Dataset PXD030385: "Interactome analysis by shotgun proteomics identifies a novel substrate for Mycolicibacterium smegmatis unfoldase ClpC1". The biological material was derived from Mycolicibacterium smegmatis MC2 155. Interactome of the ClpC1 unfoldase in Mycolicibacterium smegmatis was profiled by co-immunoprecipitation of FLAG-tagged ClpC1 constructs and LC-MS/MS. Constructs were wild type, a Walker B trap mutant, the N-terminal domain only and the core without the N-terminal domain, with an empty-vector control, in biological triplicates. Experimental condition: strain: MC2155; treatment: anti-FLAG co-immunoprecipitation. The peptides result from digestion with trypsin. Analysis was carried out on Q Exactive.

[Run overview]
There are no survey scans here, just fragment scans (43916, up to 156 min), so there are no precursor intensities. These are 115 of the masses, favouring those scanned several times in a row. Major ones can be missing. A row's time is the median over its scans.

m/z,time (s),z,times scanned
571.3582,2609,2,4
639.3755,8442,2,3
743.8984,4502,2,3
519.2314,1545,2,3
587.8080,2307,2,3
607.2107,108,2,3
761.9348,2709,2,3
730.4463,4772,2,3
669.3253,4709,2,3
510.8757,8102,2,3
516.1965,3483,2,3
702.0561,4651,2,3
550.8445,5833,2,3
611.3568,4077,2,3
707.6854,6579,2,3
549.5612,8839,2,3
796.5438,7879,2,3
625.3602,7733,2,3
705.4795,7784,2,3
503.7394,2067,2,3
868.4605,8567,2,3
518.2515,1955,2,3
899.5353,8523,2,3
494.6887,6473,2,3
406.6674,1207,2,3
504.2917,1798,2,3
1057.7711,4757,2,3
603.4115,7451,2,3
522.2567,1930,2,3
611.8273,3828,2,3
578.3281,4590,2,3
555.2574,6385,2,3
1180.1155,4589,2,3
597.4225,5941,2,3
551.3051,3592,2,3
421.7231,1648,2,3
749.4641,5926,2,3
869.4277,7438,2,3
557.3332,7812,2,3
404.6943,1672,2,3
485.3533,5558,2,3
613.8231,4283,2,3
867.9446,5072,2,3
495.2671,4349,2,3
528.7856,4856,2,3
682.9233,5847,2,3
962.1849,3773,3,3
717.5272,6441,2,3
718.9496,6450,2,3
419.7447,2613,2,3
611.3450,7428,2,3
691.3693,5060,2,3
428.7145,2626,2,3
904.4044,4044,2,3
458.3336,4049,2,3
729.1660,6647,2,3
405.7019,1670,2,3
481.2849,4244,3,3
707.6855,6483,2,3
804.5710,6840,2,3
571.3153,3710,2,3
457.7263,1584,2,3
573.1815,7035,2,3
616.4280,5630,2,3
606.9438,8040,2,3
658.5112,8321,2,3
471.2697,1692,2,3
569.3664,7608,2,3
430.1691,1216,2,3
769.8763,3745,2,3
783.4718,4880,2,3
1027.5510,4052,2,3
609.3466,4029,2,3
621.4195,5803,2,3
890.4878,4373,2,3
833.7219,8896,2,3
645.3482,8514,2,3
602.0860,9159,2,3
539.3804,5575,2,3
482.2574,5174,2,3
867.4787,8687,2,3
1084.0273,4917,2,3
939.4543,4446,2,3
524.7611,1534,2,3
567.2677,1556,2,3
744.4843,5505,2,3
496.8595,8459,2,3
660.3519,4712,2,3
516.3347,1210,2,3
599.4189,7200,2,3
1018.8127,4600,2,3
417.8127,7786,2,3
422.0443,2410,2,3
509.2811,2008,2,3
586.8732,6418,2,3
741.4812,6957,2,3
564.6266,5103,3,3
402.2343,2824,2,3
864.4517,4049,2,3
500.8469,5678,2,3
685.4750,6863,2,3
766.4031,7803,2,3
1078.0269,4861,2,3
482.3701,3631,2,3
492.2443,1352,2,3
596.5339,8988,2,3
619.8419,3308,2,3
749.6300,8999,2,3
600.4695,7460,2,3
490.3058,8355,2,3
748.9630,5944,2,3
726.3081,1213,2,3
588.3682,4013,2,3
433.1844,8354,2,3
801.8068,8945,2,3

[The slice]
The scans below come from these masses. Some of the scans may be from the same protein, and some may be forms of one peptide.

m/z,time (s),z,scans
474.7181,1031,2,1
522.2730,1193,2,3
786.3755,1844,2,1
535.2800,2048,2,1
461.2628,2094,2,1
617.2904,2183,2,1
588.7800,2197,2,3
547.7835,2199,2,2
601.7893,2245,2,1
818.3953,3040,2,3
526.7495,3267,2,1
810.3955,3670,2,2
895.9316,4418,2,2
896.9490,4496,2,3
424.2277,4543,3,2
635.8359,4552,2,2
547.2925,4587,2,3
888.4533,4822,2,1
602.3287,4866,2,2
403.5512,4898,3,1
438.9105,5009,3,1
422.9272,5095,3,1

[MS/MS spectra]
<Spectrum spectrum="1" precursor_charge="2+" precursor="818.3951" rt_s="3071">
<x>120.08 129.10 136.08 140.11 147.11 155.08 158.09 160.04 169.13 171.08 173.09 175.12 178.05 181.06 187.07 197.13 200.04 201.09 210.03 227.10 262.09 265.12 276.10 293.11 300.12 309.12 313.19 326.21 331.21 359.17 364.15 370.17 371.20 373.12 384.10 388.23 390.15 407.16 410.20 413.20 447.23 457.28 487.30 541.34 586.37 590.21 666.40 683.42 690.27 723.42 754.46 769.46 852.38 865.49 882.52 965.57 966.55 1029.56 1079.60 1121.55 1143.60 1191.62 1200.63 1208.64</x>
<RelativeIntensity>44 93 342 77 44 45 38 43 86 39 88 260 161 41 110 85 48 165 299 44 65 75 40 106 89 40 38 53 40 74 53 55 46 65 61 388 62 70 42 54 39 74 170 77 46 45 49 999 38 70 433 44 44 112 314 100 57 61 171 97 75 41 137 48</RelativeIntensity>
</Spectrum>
Identified fragments:
175.12: y1 +R
331.21: y3 +GV
388.23: y4 +G
487.30: y5 +V
586.37: y6 +V
683.42: y7 +P
754.46: y8 +A
882.52: y9 +Q
1029.56: y10 +M[Oxidation]
1143.60: y11 +N
201.09: b2 +AE
364.15: b3 +Y
158.09: y1-NH3
371.20: y4-NH3
666.40: y7-NH3
865.49: y9-NH3
1079.60: y11-CH4SO
1208.64: y12-CH4SO
590.21: b5-NH3
690.27: b6-CH4SO
173.09: a2
169.13: int. PV-CO
197.13: int. PV
262.09: int. NM[Oxidation]
265.12: int. EY-CO
276.10: int. M[Oxidation]Q
293.11: int. EY
313.19: int. VVGG
390.15: int. NM[Oxidation]Q
407.16: int. YEN
136.08: Y immonium
Top candidate: AEYENM[Oxidation]QAPVVGGVR, probability 99%
Protein: Translation initiation factor IF-2 (infB, I7FJV9)

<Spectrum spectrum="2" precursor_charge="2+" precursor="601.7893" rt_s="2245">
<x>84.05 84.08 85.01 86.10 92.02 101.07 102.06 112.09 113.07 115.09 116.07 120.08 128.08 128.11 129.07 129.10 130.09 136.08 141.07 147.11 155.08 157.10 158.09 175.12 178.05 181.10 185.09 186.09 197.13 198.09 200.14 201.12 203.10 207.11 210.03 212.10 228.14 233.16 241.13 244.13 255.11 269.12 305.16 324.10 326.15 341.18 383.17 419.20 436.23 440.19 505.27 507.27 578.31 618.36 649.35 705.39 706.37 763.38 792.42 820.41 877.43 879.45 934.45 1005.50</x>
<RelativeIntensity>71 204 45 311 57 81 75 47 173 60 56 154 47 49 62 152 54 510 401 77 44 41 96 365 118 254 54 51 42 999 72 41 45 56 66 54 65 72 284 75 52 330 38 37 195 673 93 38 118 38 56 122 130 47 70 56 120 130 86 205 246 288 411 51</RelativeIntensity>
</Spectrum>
Identified fragments:
175.12: y1 +R
436.23: y4 +GGF
507.27: y5 +A
578.31: y6 +A
649.35: y7 +A
706.37: y8 +G
763.38: y9 +G
820.41: y10 +G
877.43: y11 +G
934.45: y12 +G
1005.50: y13 +A
84.05: b1 +[Delta:H(2)C(2)]-G
141.07: b2 +G
198.09: b3 +G
269.12: b4 +A
326.15: b5 +G
383.17: b6 +G
440.19: b7 +G
158.09: y1-NH3
305.16: y2-NH3
419.20: y4-NH3
113.07: a2
241.13: a4
101.07: int. GA-CO
129.07: int. GA
186.09: int. GGA
112.09: R-NH3 immonium
120.08: F immonium
Top candidate: [Delta:H(2)C(2)]-GGGAGGGGGAAAGGFR, probability 90%
Protein: Translation initiation factor IF-2 (infB, I7FJV9)

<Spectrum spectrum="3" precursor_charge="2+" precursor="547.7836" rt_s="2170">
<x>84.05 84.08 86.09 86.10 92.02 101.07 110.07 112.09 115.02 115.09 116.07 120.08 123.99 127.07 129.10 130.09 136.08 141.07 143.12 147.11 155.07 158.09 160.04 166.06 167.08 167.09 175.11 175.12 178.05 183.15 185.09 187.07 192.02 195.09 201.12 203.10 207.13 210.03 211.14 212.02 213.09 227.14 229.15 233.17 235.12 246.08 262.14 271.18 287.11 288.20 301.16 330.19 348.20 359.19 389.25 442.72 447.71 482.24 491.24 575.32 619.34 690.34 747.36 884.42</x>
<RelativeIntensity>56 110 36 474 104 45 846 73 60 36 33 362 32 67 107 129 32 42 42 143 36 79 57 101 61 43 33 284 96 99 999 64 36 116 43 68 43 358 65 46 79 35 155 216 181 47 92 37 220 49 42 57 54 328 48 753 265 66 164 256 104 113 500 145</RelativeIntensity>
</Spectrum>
Identified fragments:
175.12: y1 +R
288.20: y2 +I
389.25: y3 +T
575.32: y5 +GE
747.36: y7 +GN[Deamidated]
884.42: y8 +H
442.72: y8(2+)
491.24: y9(2+) +P
211.14: b2 +LP
348.20: b3 +H
158.09: y1-NH3
271.18: y2-NH3
482.24: y9-H2O(2+)
330.19: b3-H2O
183.15: a2
167.09: int. HG-CO
187.07: int. GE
195.09: int. HG
207.13: int. PH-CO
235.12: int. PH
84.05: E-H2O immonium
86.10: L/I immonium
110.07: H immonium
112.09: R-NH3 immonium
Top candidate: LPHGN[Deamidated]GETIR, probability 99%
Protein: Translation initiation factor IF-2 (infB, I7FJV9)

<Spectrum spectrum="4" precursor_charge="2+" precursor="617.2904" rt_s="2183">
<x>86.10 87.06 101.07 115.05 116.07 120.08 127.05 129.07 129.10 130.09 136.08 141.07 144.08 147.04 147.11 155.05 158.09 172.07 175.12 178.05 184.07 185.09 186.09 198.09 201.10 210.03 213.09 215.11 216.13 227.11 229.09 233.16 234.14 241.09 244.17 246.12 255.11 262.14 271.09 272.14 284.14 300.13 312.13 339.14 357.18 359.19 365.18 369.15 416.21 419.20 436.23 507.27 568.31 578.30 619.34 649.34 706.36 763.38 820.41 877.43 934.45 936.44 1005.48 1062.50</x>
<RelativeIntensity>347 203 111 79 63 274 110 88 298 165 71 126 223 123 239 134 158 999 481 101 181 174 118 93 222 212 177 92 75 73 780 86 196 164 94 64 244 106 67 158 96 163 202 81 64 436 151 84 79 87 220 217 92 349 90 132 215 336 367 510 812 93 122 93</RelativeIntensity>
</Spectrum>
Compared with scan 2, this peptide measures about 31.00 Da heavier. Recurring here: scan 2's y6, y7, y8, y9, y10, y11, y12 and y13. Shifted by that mass: scan 2's b1 to 115.05, b2 to 172.07, b3 to 229.09.
Identified fragments:
175.12: y1 +R
436.23: y4 +GGF
507.27: y5 +A
578.30: y6 +A
649.34: y7 +A
706.36: y8 +G
763.38: y9 +G
820.41: y10 +G
877.43: y11 +G
934.45: y12 +G
1005.48: y13 +A
115.05: b1 +[Carbamidomethyl]-G
172.07: b2 +G
229.09: b3 +G
158.09: y1-NH3
419.20: y4-NH3
339.14: b5-H2O
87.06: a1
144.08: a2
201.10: a3
101.07: int. GA-CO
129.07: int. GA
186.09: int. GGA
120.08: F immonium
Top candidate: [Carbamidomethyl]-GGGAGGGGGAAAGGFR, probability 85% / another sequence or form, probability 15%
Protein: Translation initiation factor IF-2 (infB, I7FJV9)

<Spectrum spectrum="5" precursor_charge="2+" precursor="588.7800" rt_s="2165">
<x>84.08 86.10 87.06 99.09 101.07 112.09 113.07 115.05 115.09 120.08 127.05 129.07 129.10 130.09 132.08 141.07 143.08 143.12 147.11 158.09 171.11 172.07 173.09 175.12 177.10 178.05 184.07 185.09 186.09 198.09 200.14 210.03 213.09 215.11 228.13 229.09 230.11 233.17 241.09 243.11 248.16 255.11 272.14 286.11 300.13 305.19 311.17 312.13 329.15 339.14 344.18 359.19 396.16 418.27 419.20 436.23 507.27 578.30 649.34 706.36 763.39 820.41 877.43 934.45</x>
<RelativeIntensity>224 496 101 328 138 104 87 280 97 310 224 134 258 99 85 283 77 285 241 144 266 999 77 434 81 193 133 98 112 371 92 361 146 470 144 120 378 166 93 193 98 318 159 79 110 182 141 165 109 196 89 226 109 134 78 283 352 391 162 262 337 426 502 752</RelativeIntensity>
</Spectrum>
Compared with scan 2, the neutral mass is about 26.02 Da lighter. Shared peaks include that scan's y5, y6, y7, y8, y9, y10, y11 and y12. Moved by the same mass: scan 2's b2 to 115.05, b3 to 172.07, b4 to 243.11, b5 to 300.13.
Identified fragments:
175.12: y1 +R
436.23: y4 +GGF
507.27: y5 +A
578.30: y6 +A
649.34: y7 +A
706.36: y8 +G
763.39: y9 +G
820.41: y10 +G
877.43: y11 +G
934.45: y12 +G
115.05: b2 +GG
172.07: b3 +G
243.11: b4 +A
300.13: b5 +G
158.09: y1-NH3
419.20: y4-NH3
339.14: b6-H2O
396.16: b7-H2O
87.06: a2
215.11: a4
272.14: a5
101.07: int. GA-CO
115.09: int. AA-CO
129.07: int. GA
143.08: int. AA
186.09: int. GGA
229.09: int. GGGG
112.09: R-NH3 immonium
120.08: F immonium
Top candidate: GGGAGGGGGAAAGGFR, probability 99%
Protein: Translation initiation factor IF-2 (infB, I7FJV9)

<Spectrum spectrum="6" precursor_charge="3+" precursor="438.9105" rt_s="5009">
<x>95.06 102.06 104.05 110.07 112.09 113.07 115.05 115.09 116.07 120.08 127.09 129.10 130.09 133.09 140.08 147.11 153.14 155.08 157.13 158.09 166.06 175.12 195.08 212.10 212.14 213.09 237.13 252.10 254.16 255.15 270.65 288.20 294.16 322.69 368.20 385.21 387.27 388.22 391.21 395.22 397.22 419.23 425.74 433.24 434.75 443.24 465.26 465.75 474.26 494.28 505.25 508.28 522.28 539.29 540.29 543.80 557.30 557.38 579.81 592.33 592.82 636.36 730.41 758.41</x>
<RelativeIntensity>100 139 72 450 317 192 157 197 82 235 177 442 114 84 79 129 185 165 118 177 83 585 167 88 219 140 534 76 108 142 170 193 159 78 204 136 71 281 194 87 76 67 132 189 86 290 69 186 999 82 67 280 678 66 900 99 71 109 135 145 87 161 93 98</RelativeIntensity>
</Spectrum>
Identified fragments:
175.12: y1 +R
443.24: y5
540.29: y6 +P
270.65: y6(2+)
397.22: y8(2+) +PR
425.74: y9(2+) +G
474.26: y10(2+) +P
115.05: b2 +GG
212.10: b3 +P
368.20: b4 +R
465.26: b5 +P
522.28: b6 +G
388.22: b8(2+) +PR
158.09: y1-NH3
254.16: y2-H2O
255.15: y2-NH3
465.75: y10-NH3(2+)
543.80: y11-NH3(2+)
592.33: y12-NH3(2+)
505.25: b6-NH3
758.41: b8-NH3
494.28: a6
433.24: p-NH3(3+)
127.09: int. GP-CO
155.08: int. GP
112.09: R-NH3 immonium
Top candidate: GGPRPGPRPGGGPR, probability 99%
Protein: Translation initiation factor IF-2 (infB, I7FJV9)

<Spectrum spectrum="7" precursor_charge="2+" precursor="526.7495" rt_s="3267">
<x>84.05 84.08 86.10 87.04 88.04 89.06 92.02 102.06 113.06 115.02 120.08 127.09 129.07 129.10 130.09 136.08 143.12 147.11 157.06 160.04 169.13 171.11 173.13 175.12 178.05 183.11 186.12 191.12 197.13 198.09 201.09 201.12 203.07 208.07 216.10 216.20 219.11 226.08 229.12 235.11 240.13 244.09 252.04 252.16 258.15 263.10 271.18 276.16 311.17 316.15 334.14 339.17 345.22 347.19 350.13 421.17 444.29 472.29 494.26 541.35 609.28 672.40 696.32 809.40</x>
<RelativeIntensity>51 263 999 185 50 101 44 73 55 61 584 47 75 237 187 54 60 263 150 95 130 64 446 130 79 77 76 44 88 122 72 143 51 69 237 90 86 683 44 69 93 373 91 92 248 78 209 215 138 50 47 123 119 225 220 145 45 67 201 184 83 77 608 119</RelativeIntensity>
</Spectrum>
Identified fragments:
147.11: y1 +K
276.16: y2 +E
347.19: y3 +A
494.26: y4 +F
609.28: y5 +D
696.32: y6 +S
809.40: y7 +L
157.06: b2 +[Formyl]-GA
244.09: b3 +S
129.10: y1-H2O
130.09: y1-NH3
258.15: y2-H2O
226.08: b3-H2O
339.17: b4-H2O
129.07: a2
216.10: a3
173.13: int. SL-CO
183.11: int. SL-H2O
191.12: int. FA-CO
201.09: int. AE
201.12: int. SL
203.07: int. SD
219.11: int. FA
235.11: int. DF-CO
263.10: int. DF
316.15: int. LSD
334.14: int. DFA
350.13: int. SDF
421.17: int. SDFA
84.05: E-H2O immonium
84.08: K-NH3 immonium
86.10: L/I immonium
88.04: D immonium
102.06: E immonium
120.08: F immonium
Top candidate: [Formyl]-GASLSDFAEK, probability 90%
Protein: Translation initiation factor IF-2 (infB, I7FJV9)

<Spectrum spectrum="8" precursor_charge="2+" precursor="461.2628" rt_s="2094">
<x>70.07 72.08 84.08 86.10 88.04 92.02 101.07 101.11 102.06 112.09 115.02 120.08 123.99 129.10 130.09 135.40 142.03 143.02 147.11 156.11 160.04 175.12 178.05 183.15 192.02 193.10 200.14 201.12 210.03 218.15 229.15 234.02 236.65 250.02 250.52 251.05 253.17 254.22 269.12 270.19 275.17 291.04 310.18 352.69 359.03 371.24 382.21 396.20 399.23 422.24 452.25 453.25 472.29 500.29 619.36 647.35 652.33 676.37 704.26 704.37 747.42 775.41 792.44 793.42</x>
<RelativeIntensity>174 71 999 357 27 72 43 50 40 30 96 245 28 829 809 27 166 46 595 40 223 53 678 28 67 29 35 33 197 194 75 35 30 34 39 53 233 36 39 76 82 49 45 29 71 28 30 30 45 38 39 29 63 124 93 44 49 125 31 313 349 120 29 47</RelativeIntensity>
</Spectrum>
Identified fragments:
147.11: y1 +K
218.15: y2 +A
275.17: y3 +G
422.24: y4 +F
652.33: y6 +ET
270.19: b2 +LR
399.23: b3 +E
500.29: b4 +T
647.35: b5 +F
704.37: b6 +G
352.69: b6(2+)
775.41: b7 +A
129.10: y1-H2O
130.09: y1-NH3
200.14: y2-H2O
201.12: y2-NH3
396.20: y7-NH3(2+)
253.17: b2-NH3
382.21: b3-NH3
371.24: a3
472.29: a4
619.36: a5
747.42: a7
452.25: p-H2O(2+)
84.08: K-NH3 immonium
86.10: L/I immonium
101.11: K immonium
102.06: E immonium
112.09: R-NH3 immonium
120.08: F immonium
Top candidate: LRETFGAK, probability 99%
Protein: Translation initiation factor IF-2 (infB, I7FJV9)

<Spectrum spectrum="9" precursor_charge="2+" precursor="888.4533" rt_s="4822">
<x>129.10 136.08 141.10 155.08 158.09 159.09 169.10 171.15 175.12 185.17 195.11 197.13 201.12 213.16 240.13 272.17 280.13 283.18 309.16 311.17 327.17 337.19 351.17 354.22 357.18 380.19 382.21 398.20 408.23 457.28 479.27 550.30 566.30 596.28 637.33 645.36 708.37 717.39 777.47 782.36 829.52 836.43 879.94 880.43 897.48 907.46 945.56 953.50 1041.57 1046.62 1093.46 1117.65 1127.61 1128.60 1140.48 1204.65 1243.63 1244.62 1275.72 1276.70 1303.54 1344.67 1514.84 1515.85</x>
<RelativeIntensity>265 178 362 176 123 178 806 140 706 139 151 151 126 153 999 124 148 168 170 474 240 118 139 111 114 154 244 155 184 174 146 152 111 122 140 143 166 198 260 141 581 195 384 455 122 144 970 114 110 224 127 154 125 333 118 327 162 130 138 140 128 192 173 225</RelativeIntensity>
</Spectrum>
Identified fragments:
175.12: y1 +R
1127.61: y11
357.18: b3 +RAE
1093.46: b9
158.09: y1-NH3
879.94: p-NH3(2+)
136.08: Y immonium
880.43: p-NH3(2+) 13C
Top candidate: RAEYENMQAPVVGGVR, probability 90%
Protein: Translation initiation factor IF-2 (infB, I7FJV9)

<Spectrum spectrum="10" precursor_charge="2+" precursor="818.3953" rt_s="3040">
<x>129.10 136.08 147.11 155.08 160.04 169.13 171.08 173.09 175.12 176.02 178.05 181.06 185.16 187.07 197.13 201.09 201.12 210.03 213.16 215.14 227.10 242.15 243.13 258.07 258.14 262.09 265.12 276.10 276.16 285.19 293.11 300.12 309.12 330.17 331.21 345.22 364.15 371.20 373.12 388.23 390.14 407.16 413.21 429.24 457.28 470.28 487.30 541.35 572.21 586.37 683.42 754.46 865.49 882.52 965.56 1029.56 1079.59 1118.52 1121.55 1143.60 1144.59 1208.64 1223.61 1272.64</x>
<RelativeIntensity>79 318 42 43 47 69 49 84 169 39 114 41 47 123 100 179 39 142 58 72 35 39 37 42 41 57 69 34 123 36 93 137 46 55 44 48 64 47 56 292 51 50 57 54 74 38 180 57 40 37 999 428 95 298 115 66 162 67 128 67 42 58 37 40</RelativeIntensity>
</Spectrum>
Same precursor as scan 1. Shared peaks include that scan's y4, y5, y6, y7, y8, y9, y10 and y11.
Identified fragments:
175.12: y1 +R
331.21: y3 +GV
388.23: y4 +G
487.30: y5 +V
586.37: y6 +V
683.42: y7 +P
754.46: y8 +A
882.52: y9 +Q
1029.56: y10 +M[Oxidation]
1143.60: y11 +N
1272.64: y12 +E
201.09: b2 +AE
364.15: b3 +Y
371.20: y4-NH3
470.28: y5-NH3
865.49: y9-NH3
965.56: y10-CH4SO
1079.59: y11-CH4SO
1208.64: y12-CH4SO
173.09: a2
169.13: int. PV-CO
197.13: int. PV
262.09: int. NM[Oxidation]
265.12: int. EY-CO
276.10: int. M[Oxidation]Q
293.11: int. EY
390.14: int. NM[Oxidation]Q
407.16: int. YEN
136.08: Y immonium
Top candidate: AEYENM[Oxidation]QAPVVGGVR, probability 99%
Protein: Translation initiation factor IF-2 (infB, I7FJV9)

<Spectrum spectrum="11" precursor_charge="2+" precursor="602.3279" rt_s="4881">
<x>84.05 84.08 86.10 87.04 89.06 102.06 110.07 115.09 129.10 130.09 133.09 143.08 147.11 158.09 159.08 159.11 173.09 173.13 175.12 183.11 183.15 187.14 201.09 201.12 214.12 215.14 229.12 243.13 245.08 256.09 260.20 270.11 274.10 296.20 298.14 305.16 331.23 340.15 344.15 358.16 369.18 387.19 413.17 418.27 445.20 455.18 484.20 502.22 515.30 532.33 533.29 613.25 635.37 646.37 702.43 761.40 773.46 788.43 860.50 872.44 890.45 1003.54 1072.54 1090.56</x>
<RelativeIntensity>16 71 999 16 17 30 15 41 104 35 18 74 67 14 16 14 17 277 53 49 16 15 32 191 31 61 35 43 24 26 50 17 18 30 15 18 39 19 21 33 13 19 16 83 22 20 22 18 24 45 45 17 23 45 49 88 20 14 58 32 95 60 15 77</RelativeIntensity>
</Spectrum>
Identified fragments:
147.11: y1 +K
260.20: y2 +L
331.23: y3 +A
418.27: y4 +S
533.29: y5 +D
646.37: y6 +L
761.40: y7 +D
890.45: y8 +E
1003.54: y9 +L
1090.56: y10 +S
201.12: b2 +IS
129.10: y1-H2O
130.09: y1-NH3
872.44: y8-H2O
183.11: b2-H2O
296.20: b3-H2O
173.13: a2
159.08: int. SA
215.14: int. LE-CO
229.12: int. DL
243.13: int. LE
245.08: int. ED
256.09: int. DSA-H2O
274.10: int. DSA
340.15: int. LED-H2O
344.15: int. DLD
358.16: int. LED
387.19: int. LDSA
445.20: int. SLED
84.05: E-H2O immonium
84.08: K-NH3 immonium
86.10: L/I immonium
102.06: E immonium
Top candidate: ISLEDLDSALK, probability 99%
Protein: Translation initiation factor IF-2 (infB, I7FJV9)

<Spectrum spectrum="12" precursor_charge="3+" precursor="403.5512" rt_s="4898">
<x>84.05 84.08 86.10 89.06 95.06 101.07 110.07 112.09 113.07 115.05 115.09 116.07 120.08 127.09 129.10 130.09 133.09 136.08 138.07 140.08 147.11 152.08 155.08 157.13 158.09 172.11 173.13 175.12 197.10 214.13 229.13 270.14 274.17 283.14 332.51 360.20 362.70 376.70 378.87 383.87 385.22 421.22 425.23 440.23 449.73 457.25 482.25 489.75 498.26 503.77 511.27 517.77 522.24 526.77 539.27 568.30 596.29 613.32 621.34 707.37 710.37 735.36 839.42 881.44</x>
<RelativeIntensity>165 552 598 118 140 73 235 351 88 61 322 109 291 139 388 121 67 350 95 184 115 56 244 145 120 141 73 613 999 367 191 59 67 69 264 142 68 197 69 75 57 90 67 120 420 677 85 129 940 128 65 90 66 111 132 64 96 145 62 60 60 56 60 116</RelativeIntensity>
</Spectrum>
Identified fragments:
175.12: y1 +R
360.20: y3 +GQ
457.25: y4 +P
229.13: y4(2+)
421.22: y9(2+)
449.73: y10(2+) +G
498.26: y11(2+) +P
332.51: y11(3+)
214.13: b2 +GR
425.23: b5 +PGG
482.25: b6 +G
539.27: b7 +G
270.14: b7(2+)
596.29: b8 +G
376.70: b9(2+) +R
517.77: b12(2+) +PGQ
158.09: y1-NH3
440.23: y4-NH3
710.37: y7-NH3
881.44: y10-NH3
489.75: y11-NH3(2+)
197.10: b2-NH3
522.24: b7-NH3
735.36: b9-NH3
511.27: a7
568.30: a8
115.05: int. GG
127.09: int. PG-CO
155.08: int. PG
283.14: int. PGQ
84.05: Q-NH3 immonium
101.07: Q immonium
112.09: R-NH3 immonium
Top candidate: GRPGGGGGRPGQR, probability 99%
Protein: Translation initiation factor IF-2 (infB, I7FJV9)

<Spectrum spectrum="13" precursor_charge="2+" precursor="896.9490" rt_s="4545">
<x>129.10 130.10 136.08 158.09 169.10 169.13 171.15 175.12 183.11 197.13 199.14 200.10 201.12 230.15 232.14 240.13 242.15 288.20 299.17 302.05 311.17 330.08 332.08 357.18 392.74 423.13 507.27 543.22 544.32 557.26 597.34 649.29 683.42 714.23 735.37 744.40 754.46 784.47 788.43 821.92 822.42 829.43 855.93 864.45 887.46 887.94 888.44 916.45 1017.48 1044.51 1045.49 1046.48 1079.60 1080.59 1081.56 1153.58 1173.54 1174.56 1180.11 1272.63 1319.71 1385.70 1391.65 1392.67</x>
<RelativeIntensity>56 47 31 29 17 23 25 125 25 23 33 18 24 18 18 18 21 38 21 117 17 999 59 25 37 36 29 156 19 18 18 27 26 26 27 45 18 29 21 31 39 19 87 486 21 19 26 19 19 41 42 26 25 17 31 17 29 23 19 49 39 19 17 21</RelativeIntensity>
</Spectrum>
Identified fragments:
175.12: y1 +R
683.42: y7
754.46: y8 +A
1272.63: y12
357.18: b3 +RAE
649.29: b5 +YE
158.09: y1-NH3
1079.60: y11-CH4SO
864.45: p-CH4SO(2+)
887.46: p-H2O(2+)
887.94: p-NH3(2+)
136.08: Y immonium
888.44: p-NH3(2+) 13C
Top candidate: RAEYENM[Oxidation]QAPVVGGVR via the M+1 peak, probability 75% / another sequence or form, probability 25%
Protein: Translation initiation factor IF-2 (infB, I7FJV9), if the peptide is right

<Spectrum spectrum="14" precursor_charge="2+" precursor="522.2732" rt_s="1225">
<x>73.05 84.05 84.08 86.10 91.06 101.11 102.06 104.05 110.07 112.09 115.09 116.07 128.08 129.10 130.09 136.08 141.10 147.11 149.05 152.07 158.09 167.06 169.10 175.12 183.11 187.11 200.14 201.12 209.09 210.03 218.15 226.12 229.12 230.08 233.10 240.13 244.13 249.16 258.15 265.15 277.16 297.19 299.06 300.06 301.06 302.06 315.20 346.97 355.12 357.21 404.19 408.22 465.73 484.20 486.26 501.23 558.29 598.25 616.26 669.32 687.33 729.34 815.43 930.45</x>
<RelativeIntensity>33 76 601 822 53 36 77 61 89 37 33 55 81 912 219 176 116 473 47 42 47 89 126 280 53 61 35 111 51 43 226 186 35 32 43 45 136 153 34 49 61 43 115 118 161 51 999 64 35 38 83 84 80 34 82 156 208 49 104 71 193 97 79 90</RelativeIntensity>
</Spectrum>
Identified fragments:
147.11: y1 +K
218.15: y2 +A
315.20: y3 +P
558.29: y6 +GAD
687.33: y7 +E
815.43: y8 +K
408.22: y8(2+)
930.45: y9 +D
465.73: y9(2+)
229.12: b2 +ID
357.21: b3 +K
486.26: b4 +E
729.34: b7 +GAD
129.10: y1-H2O
130.09: y1-NH3
200.14: y2-H2O
297.19: y3-H2O
669.32: y7-H2O
201.12: a2
141.10: int. PA-CO
169.10: int. PA
240.13: int. KE-H2O
244.13: int. DK
258.15: int. KE
84.05: E-H2O immonium
84.08: K-NH3 immonium
86.10: L/I immonium
101.11: K immonium
102.06: E immonium
Top candidate: IDKEGADPAK, probability 99%
Protein: Translation initiation factor IF-2 (infB, I7FJV9)

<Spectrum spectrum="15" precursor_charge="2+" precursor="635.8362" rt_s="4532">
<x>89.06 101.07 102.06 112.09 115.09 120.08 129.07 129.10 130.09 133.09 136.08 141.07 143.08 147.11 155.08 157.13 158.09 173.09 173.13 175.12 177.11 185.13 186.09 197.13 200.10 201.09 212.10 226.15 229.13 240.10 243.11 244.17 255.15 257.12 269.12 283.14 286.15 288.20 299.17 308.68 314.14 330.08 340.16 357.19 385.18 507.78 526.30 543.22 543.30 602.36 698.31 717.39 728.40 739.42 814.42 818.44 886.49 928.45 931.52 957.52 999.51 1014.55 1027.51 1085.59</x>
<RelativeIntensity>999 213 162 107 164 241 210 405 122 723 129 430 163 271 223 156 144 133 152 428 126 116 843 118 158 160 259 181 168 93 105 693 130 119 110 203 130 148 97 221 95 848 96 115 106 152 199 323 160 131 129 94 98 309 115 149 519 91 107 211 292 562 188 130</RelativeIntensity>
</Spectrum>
Identified fragments:
147.11: y1 +K
244.17: y2 +P
526.30: y6
739.42: y8 +GR
886.49: y9 +F
957.52: y10 +A
1014.55: y11 +G
507.78: y11(2+)
1085.59: y12 +A
543.30: y12(2+)
186.09: b3 +GGA
257.12: b4 +A
314.14: b5 +G
385.18: b6 +A
1027.51: b13
129.10: y1-H2O
130.09: y1-NH3
226.15: y2-H2O
158.09: a3
229.13: a4
286.15: a5
357.19: a6
999.51: a13
200.10: int. GAA
212.10: int. PGG
283.14: int. PGGA
112.09: R-NH3 immonium
120.08: F immonium
Top candidate: GGAAGAFGRPGGAPK, probability 99%
Protein: Translation initiation factor IF-2 (infB, I7FJV9)

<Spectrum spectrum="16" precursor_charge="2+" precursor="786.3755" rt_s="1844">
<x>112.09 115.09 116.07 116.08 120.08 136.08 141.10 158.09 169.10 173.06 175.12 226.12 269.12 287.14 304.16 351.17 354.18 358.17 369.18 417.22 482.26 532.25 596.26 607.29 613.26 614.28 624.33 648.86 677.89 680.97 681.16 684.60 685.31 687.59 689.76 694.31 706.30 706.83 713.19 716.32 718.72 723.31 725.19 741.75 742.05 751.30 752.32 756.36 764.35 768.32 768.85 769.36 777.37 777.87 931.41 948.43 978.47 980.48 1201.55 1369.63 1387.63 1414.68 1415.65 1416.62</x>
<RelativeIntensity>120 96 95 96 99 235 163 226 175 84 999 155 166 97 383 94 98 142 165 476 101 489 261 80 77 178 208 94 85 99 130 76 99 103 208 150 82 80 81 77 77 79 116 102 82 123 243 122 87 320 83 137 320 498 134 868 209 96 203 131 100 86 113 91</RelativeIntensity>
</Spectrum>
Identified fragments:
175.12: y1 +R
948.43: y11
169.10: b2 +PA
226.12: b3 +G
354.18: b4 +Q
624.33: b7 +GGR
532.25: b14(2+)
158.09: y1-NH3
931.41: y11-NH3
1201.55: y14-NH3
607.29: b7-NH3
141.10: a2
777.37: p-H2O(2+)
777.87: p-NH3(2+)
269.12: int. PGGG
112.09: R-NH3 immonium
136.08: Y immonium
Top candidate: PAGQGGRPGGGGGGGNYR, probability 90%
Protein: Translation initiation factor IF-2 (infB, I7FJV9)

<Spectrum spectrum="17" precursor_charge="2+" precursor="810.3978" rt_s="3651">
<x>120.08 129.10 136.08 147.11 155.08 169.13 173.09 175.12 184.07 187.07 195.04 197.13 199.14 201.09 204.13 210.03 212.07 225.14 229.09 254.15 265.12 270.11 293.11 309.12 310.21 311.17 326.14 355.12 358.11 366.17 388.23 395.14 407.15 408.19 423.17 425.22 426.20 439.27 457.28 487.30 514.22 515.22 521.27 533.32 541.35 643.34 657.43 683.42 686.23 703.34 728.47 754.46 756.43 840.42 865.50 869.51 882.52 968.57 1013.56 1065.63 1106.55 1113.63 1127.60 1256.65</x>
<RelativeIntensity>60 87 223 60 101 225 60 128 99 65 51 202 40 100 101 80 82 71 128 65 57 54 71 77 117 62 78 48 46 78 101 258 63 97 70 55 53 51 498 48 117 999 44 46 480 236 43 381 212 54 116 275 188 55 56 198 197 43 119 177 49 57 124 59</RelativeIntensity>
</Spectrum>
Compared with scan 1, the neutral mass is about 15.99 Da lighter. Shared peaks include that scan's b2, y1, y4, y5, y7, y8 and y9. Shifted by that mass: scan 1's y10 to 1013.56, y11 to 1127.60.
Identified fragments:
175.12: y1 +R
388.23: y4 +GGV
487.30: y5 +V
683.42: y7 +PV
754.46: y8 +A
882.52: y9 +Q
1013.56: y10 +M
1127.60: y11 +N
1256.65: y12 +E
201.09: b2 +AE
173.09: a2
407.15: int. YEN
136.08: Y immonium
Top candidate: AEYENMQAPVVGGVR, probability 99%
Protein: Translation initiation factor IF-2 (infB, I7FJV9)

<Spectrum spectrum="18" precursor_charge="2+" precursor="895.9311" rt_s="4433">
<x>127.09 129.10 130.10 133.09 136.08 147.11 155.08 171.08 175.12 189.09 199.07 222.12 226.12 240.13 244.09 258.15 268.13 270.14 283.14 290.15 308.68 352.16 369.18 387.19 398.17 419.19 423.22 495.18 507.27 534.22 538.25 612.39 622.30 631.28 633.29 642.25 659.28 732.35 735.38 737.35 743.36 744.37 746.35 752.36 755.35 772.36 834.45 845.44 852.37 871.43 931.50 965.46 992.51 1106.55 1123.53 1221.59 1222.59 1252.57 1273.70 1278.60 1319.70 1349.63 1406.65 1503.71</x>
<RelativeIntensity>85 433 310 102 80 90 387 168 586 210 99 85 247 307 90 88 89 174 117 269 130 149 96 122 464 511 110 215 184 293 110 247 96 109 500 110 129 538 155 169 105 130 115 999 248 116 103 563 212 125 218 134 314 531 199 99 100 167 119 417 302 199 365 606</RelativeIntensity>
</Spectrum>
Identified fragments:
175.12: y1 +R
290.15: y2 +D
419.19: y3 +E
534.22: y4 +D
633.29: y5 +V
732.35: y6 +V
845.44: y7 +L
992.51: y8 +F
1106.55: y9 +N
1278.60: y11 +GD
1349.63: y12 +A
1406.65: y13 +G
1503.71: y14 +P
752.36: y14(2+)
189.09: b2 +TS
743.36: y14-H2O(2+)
171.08: b2-H2O
270.14: b3-H2O
127.09: int. PG-CO
155.08: int. PG
226.12: int. PGA
244.09: int. AGD
283.14: int. PGAG
398.17: int. PGAGD
Top candidate: TSVPGAGDNFLVVDEDR, probability 99%
Protein: Translation initiation factor IF-2 (infB, I7FJV9)

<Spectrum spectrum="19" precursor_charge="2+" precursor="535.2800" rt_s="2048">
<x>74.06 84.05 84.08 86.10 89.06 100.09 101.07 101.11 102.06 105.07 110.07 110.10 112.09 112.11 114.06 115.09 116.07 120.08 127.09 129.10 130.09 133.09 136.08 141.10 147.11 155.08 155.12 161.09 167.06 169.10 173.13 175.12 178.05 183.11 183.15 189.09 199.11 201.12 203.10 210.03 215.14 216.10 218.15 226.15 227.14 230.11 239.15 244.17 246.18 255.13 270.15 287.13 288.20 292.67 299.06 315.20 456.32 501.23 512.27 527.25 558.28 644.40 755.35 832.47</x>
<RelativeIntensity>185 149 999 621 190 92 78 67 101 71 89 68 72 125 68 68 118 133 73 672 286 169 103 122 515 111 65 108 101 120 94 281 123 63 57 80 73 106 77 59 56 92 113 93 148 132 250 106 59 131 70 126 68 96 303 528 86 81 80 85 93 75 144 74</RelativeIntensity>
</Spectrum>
Relative to scan 14, this peptide measures about 26.01 Da heavier. Shared peaks include that scan's y1, y2, y3 and y6. Shifted by that mass: scan 14's b2 to 255.13, b4 to 512.27, b7 to 755.35.
Identified fragments:
147.11: y1 +K
218.15: y2 +A
315.20: y3 +P
558.28: y6 +GAD
255.13: b2 +[Delta:H(2)C(2)]-ID
512.27: b4 +KE
755.35: b7 +GAD
129.10: y1-H2O
130.09: y1-NH3
201.12: y2-NH3
112.11: a1
227.14: a2
84.05: E-H2O immonium
84.08: K-NH3 immonium
86.10: L/I immonium
101.11: K immonium
102.06: E immonium
Top candidate: [Delta:H(2)C(2)]-IDKEGADPAK, probability 85% / another sequence or form, probability 15%
Protein: Translation initiation factor IF-2 (infB, I7FJV9)

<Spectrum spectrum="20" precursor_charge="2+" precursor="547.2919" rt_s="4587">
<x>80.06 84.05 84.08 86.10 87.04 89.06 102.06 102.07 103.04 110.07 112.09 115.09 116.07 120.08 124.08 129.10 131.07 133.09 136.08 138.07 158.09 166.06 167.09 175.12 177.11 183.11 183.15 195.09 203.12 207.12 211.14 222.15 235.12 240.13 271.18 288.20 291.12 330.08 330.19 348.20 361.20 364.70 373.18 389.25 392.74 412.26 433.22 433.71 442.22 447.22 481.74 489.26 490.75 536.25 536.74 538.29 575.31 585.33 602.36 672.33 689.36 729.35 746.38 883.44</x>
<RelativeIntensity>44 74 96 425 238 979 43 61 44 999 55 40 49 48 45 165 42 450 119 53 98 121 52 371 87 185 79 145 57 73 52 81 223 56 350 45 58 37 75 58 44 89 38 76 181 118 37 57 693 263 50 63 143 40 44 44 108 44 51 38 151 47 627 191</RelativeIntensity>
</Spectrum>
Compared with scan 3, this peptide measures about 0.98 Da lighter. Recurring here: scan 3's b2, b3, y1, y2, y3 and y5. Moved by the same mass, divided by the ion's charge: scan 3's y7 to 746.38, y8 to 883.44, y8(2+) to 442.22, y9(2+) to 490.75.
Identified fragments:
175.12: y1 +R
288.20: y2 +I
389.25: y3 +T
575.31: y5 +GE
689.36: y6 +N
746.38: y7 +G
883.44: y8 +H
442.22: y8(2+)
490.75: y9(2+) +P
211.14: b2 +LP
348.20: b3 +H
158.09: y1-NH3
672.33: y6-NH3
729.35: y7-NH3
433.22: y8-H2O(2+)
433.71: y8-NH3(2+)
481.74: y9-H2O(2+)
330.19: b3-H2O
183.15: a2
538.29: p-H2O(2+)
167.09: int. HG-CO
195.09: int. HG
207.12: int. PH-CO
235.12: int. PH
84.05: E-H2O immonium
86.10: L/I immonium
102.06: E immonium
110.07: H immonium
112.09: R-NH3 immonium
Top candidate: LPHGNGETIR, probability 99%
Protein: Translation initiation factor IF-2 (infB, I7FJV9)

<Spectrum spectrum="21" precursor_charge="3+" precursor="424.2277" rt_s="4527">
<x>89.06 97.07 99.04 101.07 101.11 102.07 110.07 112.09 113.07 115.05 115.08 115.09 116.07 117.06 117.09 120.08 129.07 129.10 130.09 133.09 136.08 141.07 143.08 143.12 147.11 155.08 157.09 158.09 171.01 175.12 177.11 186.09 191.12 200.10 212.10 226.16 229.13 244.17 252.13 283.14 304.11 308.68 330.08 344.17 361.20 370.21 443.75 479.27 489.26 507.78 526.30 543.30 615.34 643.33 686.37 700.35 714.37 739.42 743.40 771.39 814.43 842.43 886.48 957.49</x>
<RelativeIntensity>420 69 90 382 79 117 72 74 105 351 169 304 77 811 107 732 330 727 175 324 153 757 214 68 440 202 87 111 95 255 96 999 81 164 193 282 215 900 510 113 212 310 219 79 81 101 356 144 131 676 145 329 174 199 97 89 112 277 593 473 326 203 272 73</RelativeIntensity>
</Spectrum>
The same neutral mass as scan 15, at another charge and at about the same time. Shared peaks include scan 15's b3, y1, y2, y6, y8, y9, y11(2+) and y12(2+).
Identified fragments:
147.11: y1 +K
244.17: y2 +P
526.30: y6
739.42: y8 +GR
370.21: y8(2+)
886.48: y9 +F
443.75: y9(2+)
479.27: y10(2+) +A
507.78: y11(2+) +G
543.30: y12(2+) +A
115.05: b2 +GG
186.09: b3 +A
842.43: b10
129.10: y1-H2O
130.09: y1-NH3
226.16: y2-H2O
158.09: a3
814.43: a10
200.10: int. GAA
212.10: int. PGG
283.14: int. PGGA
361.20: int. FGR
101.11: K immonium
112.09: R-NH3 immonium
120.08: F immonium
Top candidate: GGAAGAFGRPGGAPK, probability 99%
Protein: Translation initiation factor IF-2 (infB, I7FJV9)

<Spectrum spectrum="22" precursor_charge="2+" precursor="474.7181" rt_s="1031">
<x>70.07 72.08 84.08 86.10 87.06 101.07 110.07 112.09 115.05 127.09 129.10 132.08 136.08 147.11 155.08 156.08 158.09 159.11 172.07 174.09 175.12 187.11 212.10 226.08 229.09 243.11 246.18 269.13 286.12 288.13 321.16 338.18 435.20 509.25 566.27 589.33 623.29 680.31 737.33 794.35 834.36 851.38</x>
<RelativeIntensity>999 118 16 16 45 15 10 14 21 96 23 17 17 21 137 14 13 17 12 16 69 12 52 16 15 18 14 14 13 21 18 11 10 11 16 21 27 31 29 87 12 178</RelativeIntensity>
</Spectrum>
Identified fragments:
175.12: y1 +R
338.18: y2 +Y
509.25: y4 +GN
566.27: y5 +G
623.29: y6 +G
680.31: y7 +G
737.33: y8 +G
794.35: y9 +G
851.38: y10 +G
155.08: b2 +PG
212.10: b3 +G
269.13: b4 +G
158.09: y1-NH3
321.16: y2-NH3
435.20: y3-NH3
834.36: y10-NH3
127.09: a2
115.05: int. GG
172.07: int. GN
229.09: int. GGN
286.12: int. GGGN
70.07: P immonium
87.06: N immonium
112.09: R-NH3 immonium
136.08: Y immonium
Top candidate: PGGGGGGGNYR, probability 99%
Protein: Translation initiation factor IF-2 (infB, I7FJV9)

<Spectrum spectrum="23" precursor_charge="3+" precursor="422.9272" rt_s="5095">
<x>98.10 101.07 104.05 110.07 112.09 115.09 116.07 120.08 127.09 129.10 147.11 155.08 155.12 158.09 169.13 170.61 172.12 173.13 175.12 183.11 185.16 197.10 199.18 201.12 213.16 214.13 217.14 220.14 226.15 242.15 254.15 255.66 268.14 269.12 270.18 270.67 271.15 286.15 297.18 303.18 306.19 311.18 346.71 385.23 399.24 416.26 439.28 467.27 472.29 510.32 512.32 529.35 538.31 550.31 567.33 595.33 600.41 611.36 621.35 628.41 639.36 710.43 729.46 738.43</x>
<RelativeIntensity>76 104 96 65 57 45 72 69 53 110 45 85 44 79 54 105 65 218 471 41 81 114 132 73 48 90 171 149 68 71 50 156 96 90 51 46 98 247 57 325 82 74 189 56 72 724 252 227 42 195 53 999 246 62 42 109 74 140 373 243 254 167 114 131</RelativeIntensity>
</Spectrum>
Identified fragments:
175.12: y1 +R
303.18: y2 +Q
416.26: y3 +I
529.35: y4 +L
628.41: y5 +V
729.46: y6 +T
214.13: b2 +GR
271.15: b3 +G
467.27: b5 +PV
538.31: b6 +A
639.36: b7 +T
738.43: b8 +V
158.09: y1-NH3
286.15: y2-NH3
399.24: y3-NH3
512.32: y4-NH3
197.10: b2-NH3
621.35: b7-H2O
311.18: b7-H2O(2+)
439.28: a5
510.32: a6
611.36: a7
710.43: a8
127.09: int. GP-CO
155.08: int. GP
173.13: int. TV-CO
183.11: int. TV-H2O
185.16: int. VL-CO
201.12: int. TV
213.16: int. VL
242.15: int. IQ
254.15: int. GPV
101.07: Q immonium
112.09: R-NH3 immonium
Top candidate: GRGPVATVLIQR, probability 99%
Protein: Translation initiation factor IF-2 (infB, I7FJV9)

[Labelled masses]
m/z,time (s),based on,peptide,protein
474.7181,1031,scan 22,PGGGGGGGNYR,infB
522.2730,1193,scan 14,IDKEGADPAK,infB
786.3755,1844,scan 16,PAGQGGRPGGGGGGGNYR,infB
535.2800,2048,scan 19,[Delta:H(2)C(2)]-IDKEGADPAK,infB
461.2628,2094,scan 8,LRETFGAK,infB
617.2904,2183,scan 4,[Carbamidomethyl]-GGGAGGGGGAAAGGFR,infB
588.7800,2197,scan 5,GGGAGGGGGAAAGGFR,infB
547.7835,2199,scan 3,LPHGN[Deamidated]GETIR,infB
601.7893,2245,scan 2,[Delta:H(2)C(2)]-GGGAGGGGGAAAGGFR,infB
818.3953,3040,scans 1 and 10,AEYENM[Oxidation]QAPVVGGVR,infB
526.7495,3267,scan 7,[Formyl]-GASLSDFAEK,infB
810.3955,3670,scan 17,AEYENMQAPVVGGVR,infB
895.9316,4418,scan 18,TSVPGAGDNFLVVDEDR,infB
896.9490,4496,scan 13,RAEYENM[Oxidation]QAPVVGGVR via the M+1 peak (uncertain),"infB, if the peptide is right"
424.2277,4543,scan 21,GGAAGAFGRPGGAPK,infB
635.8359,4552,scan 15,GGAAGAFGRPGGAPK,infB
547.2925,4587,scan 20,LPHGNGETIR,infB
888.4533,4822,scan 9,RAEYENMQAPVVGGVR,infB
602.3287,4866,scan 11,ISLEDLDSALK,infB
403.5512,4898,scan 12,GRPGGGGGRPGQR,infB
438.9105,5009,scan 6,GGPRPGPRPGGGPR,infB
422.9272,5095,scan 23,GRGPVATVLIQR,infB

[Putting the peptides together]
- Scans 1, 2, 3, 4, 5, 6, 7, 8, 9, 10, 11, 12, 14, 15, 16, 17, 18, 19, 20, 21, 22 and 23: 15 peptides of Translation initiation factor IF-2 (infB, I7FJV9). These scans cover residues 47-54, 234-309, 319-344, 348-357, 545-554, 623-634, 678-694 and 719-729 of its 934 residues. Scan 13 may belong here too.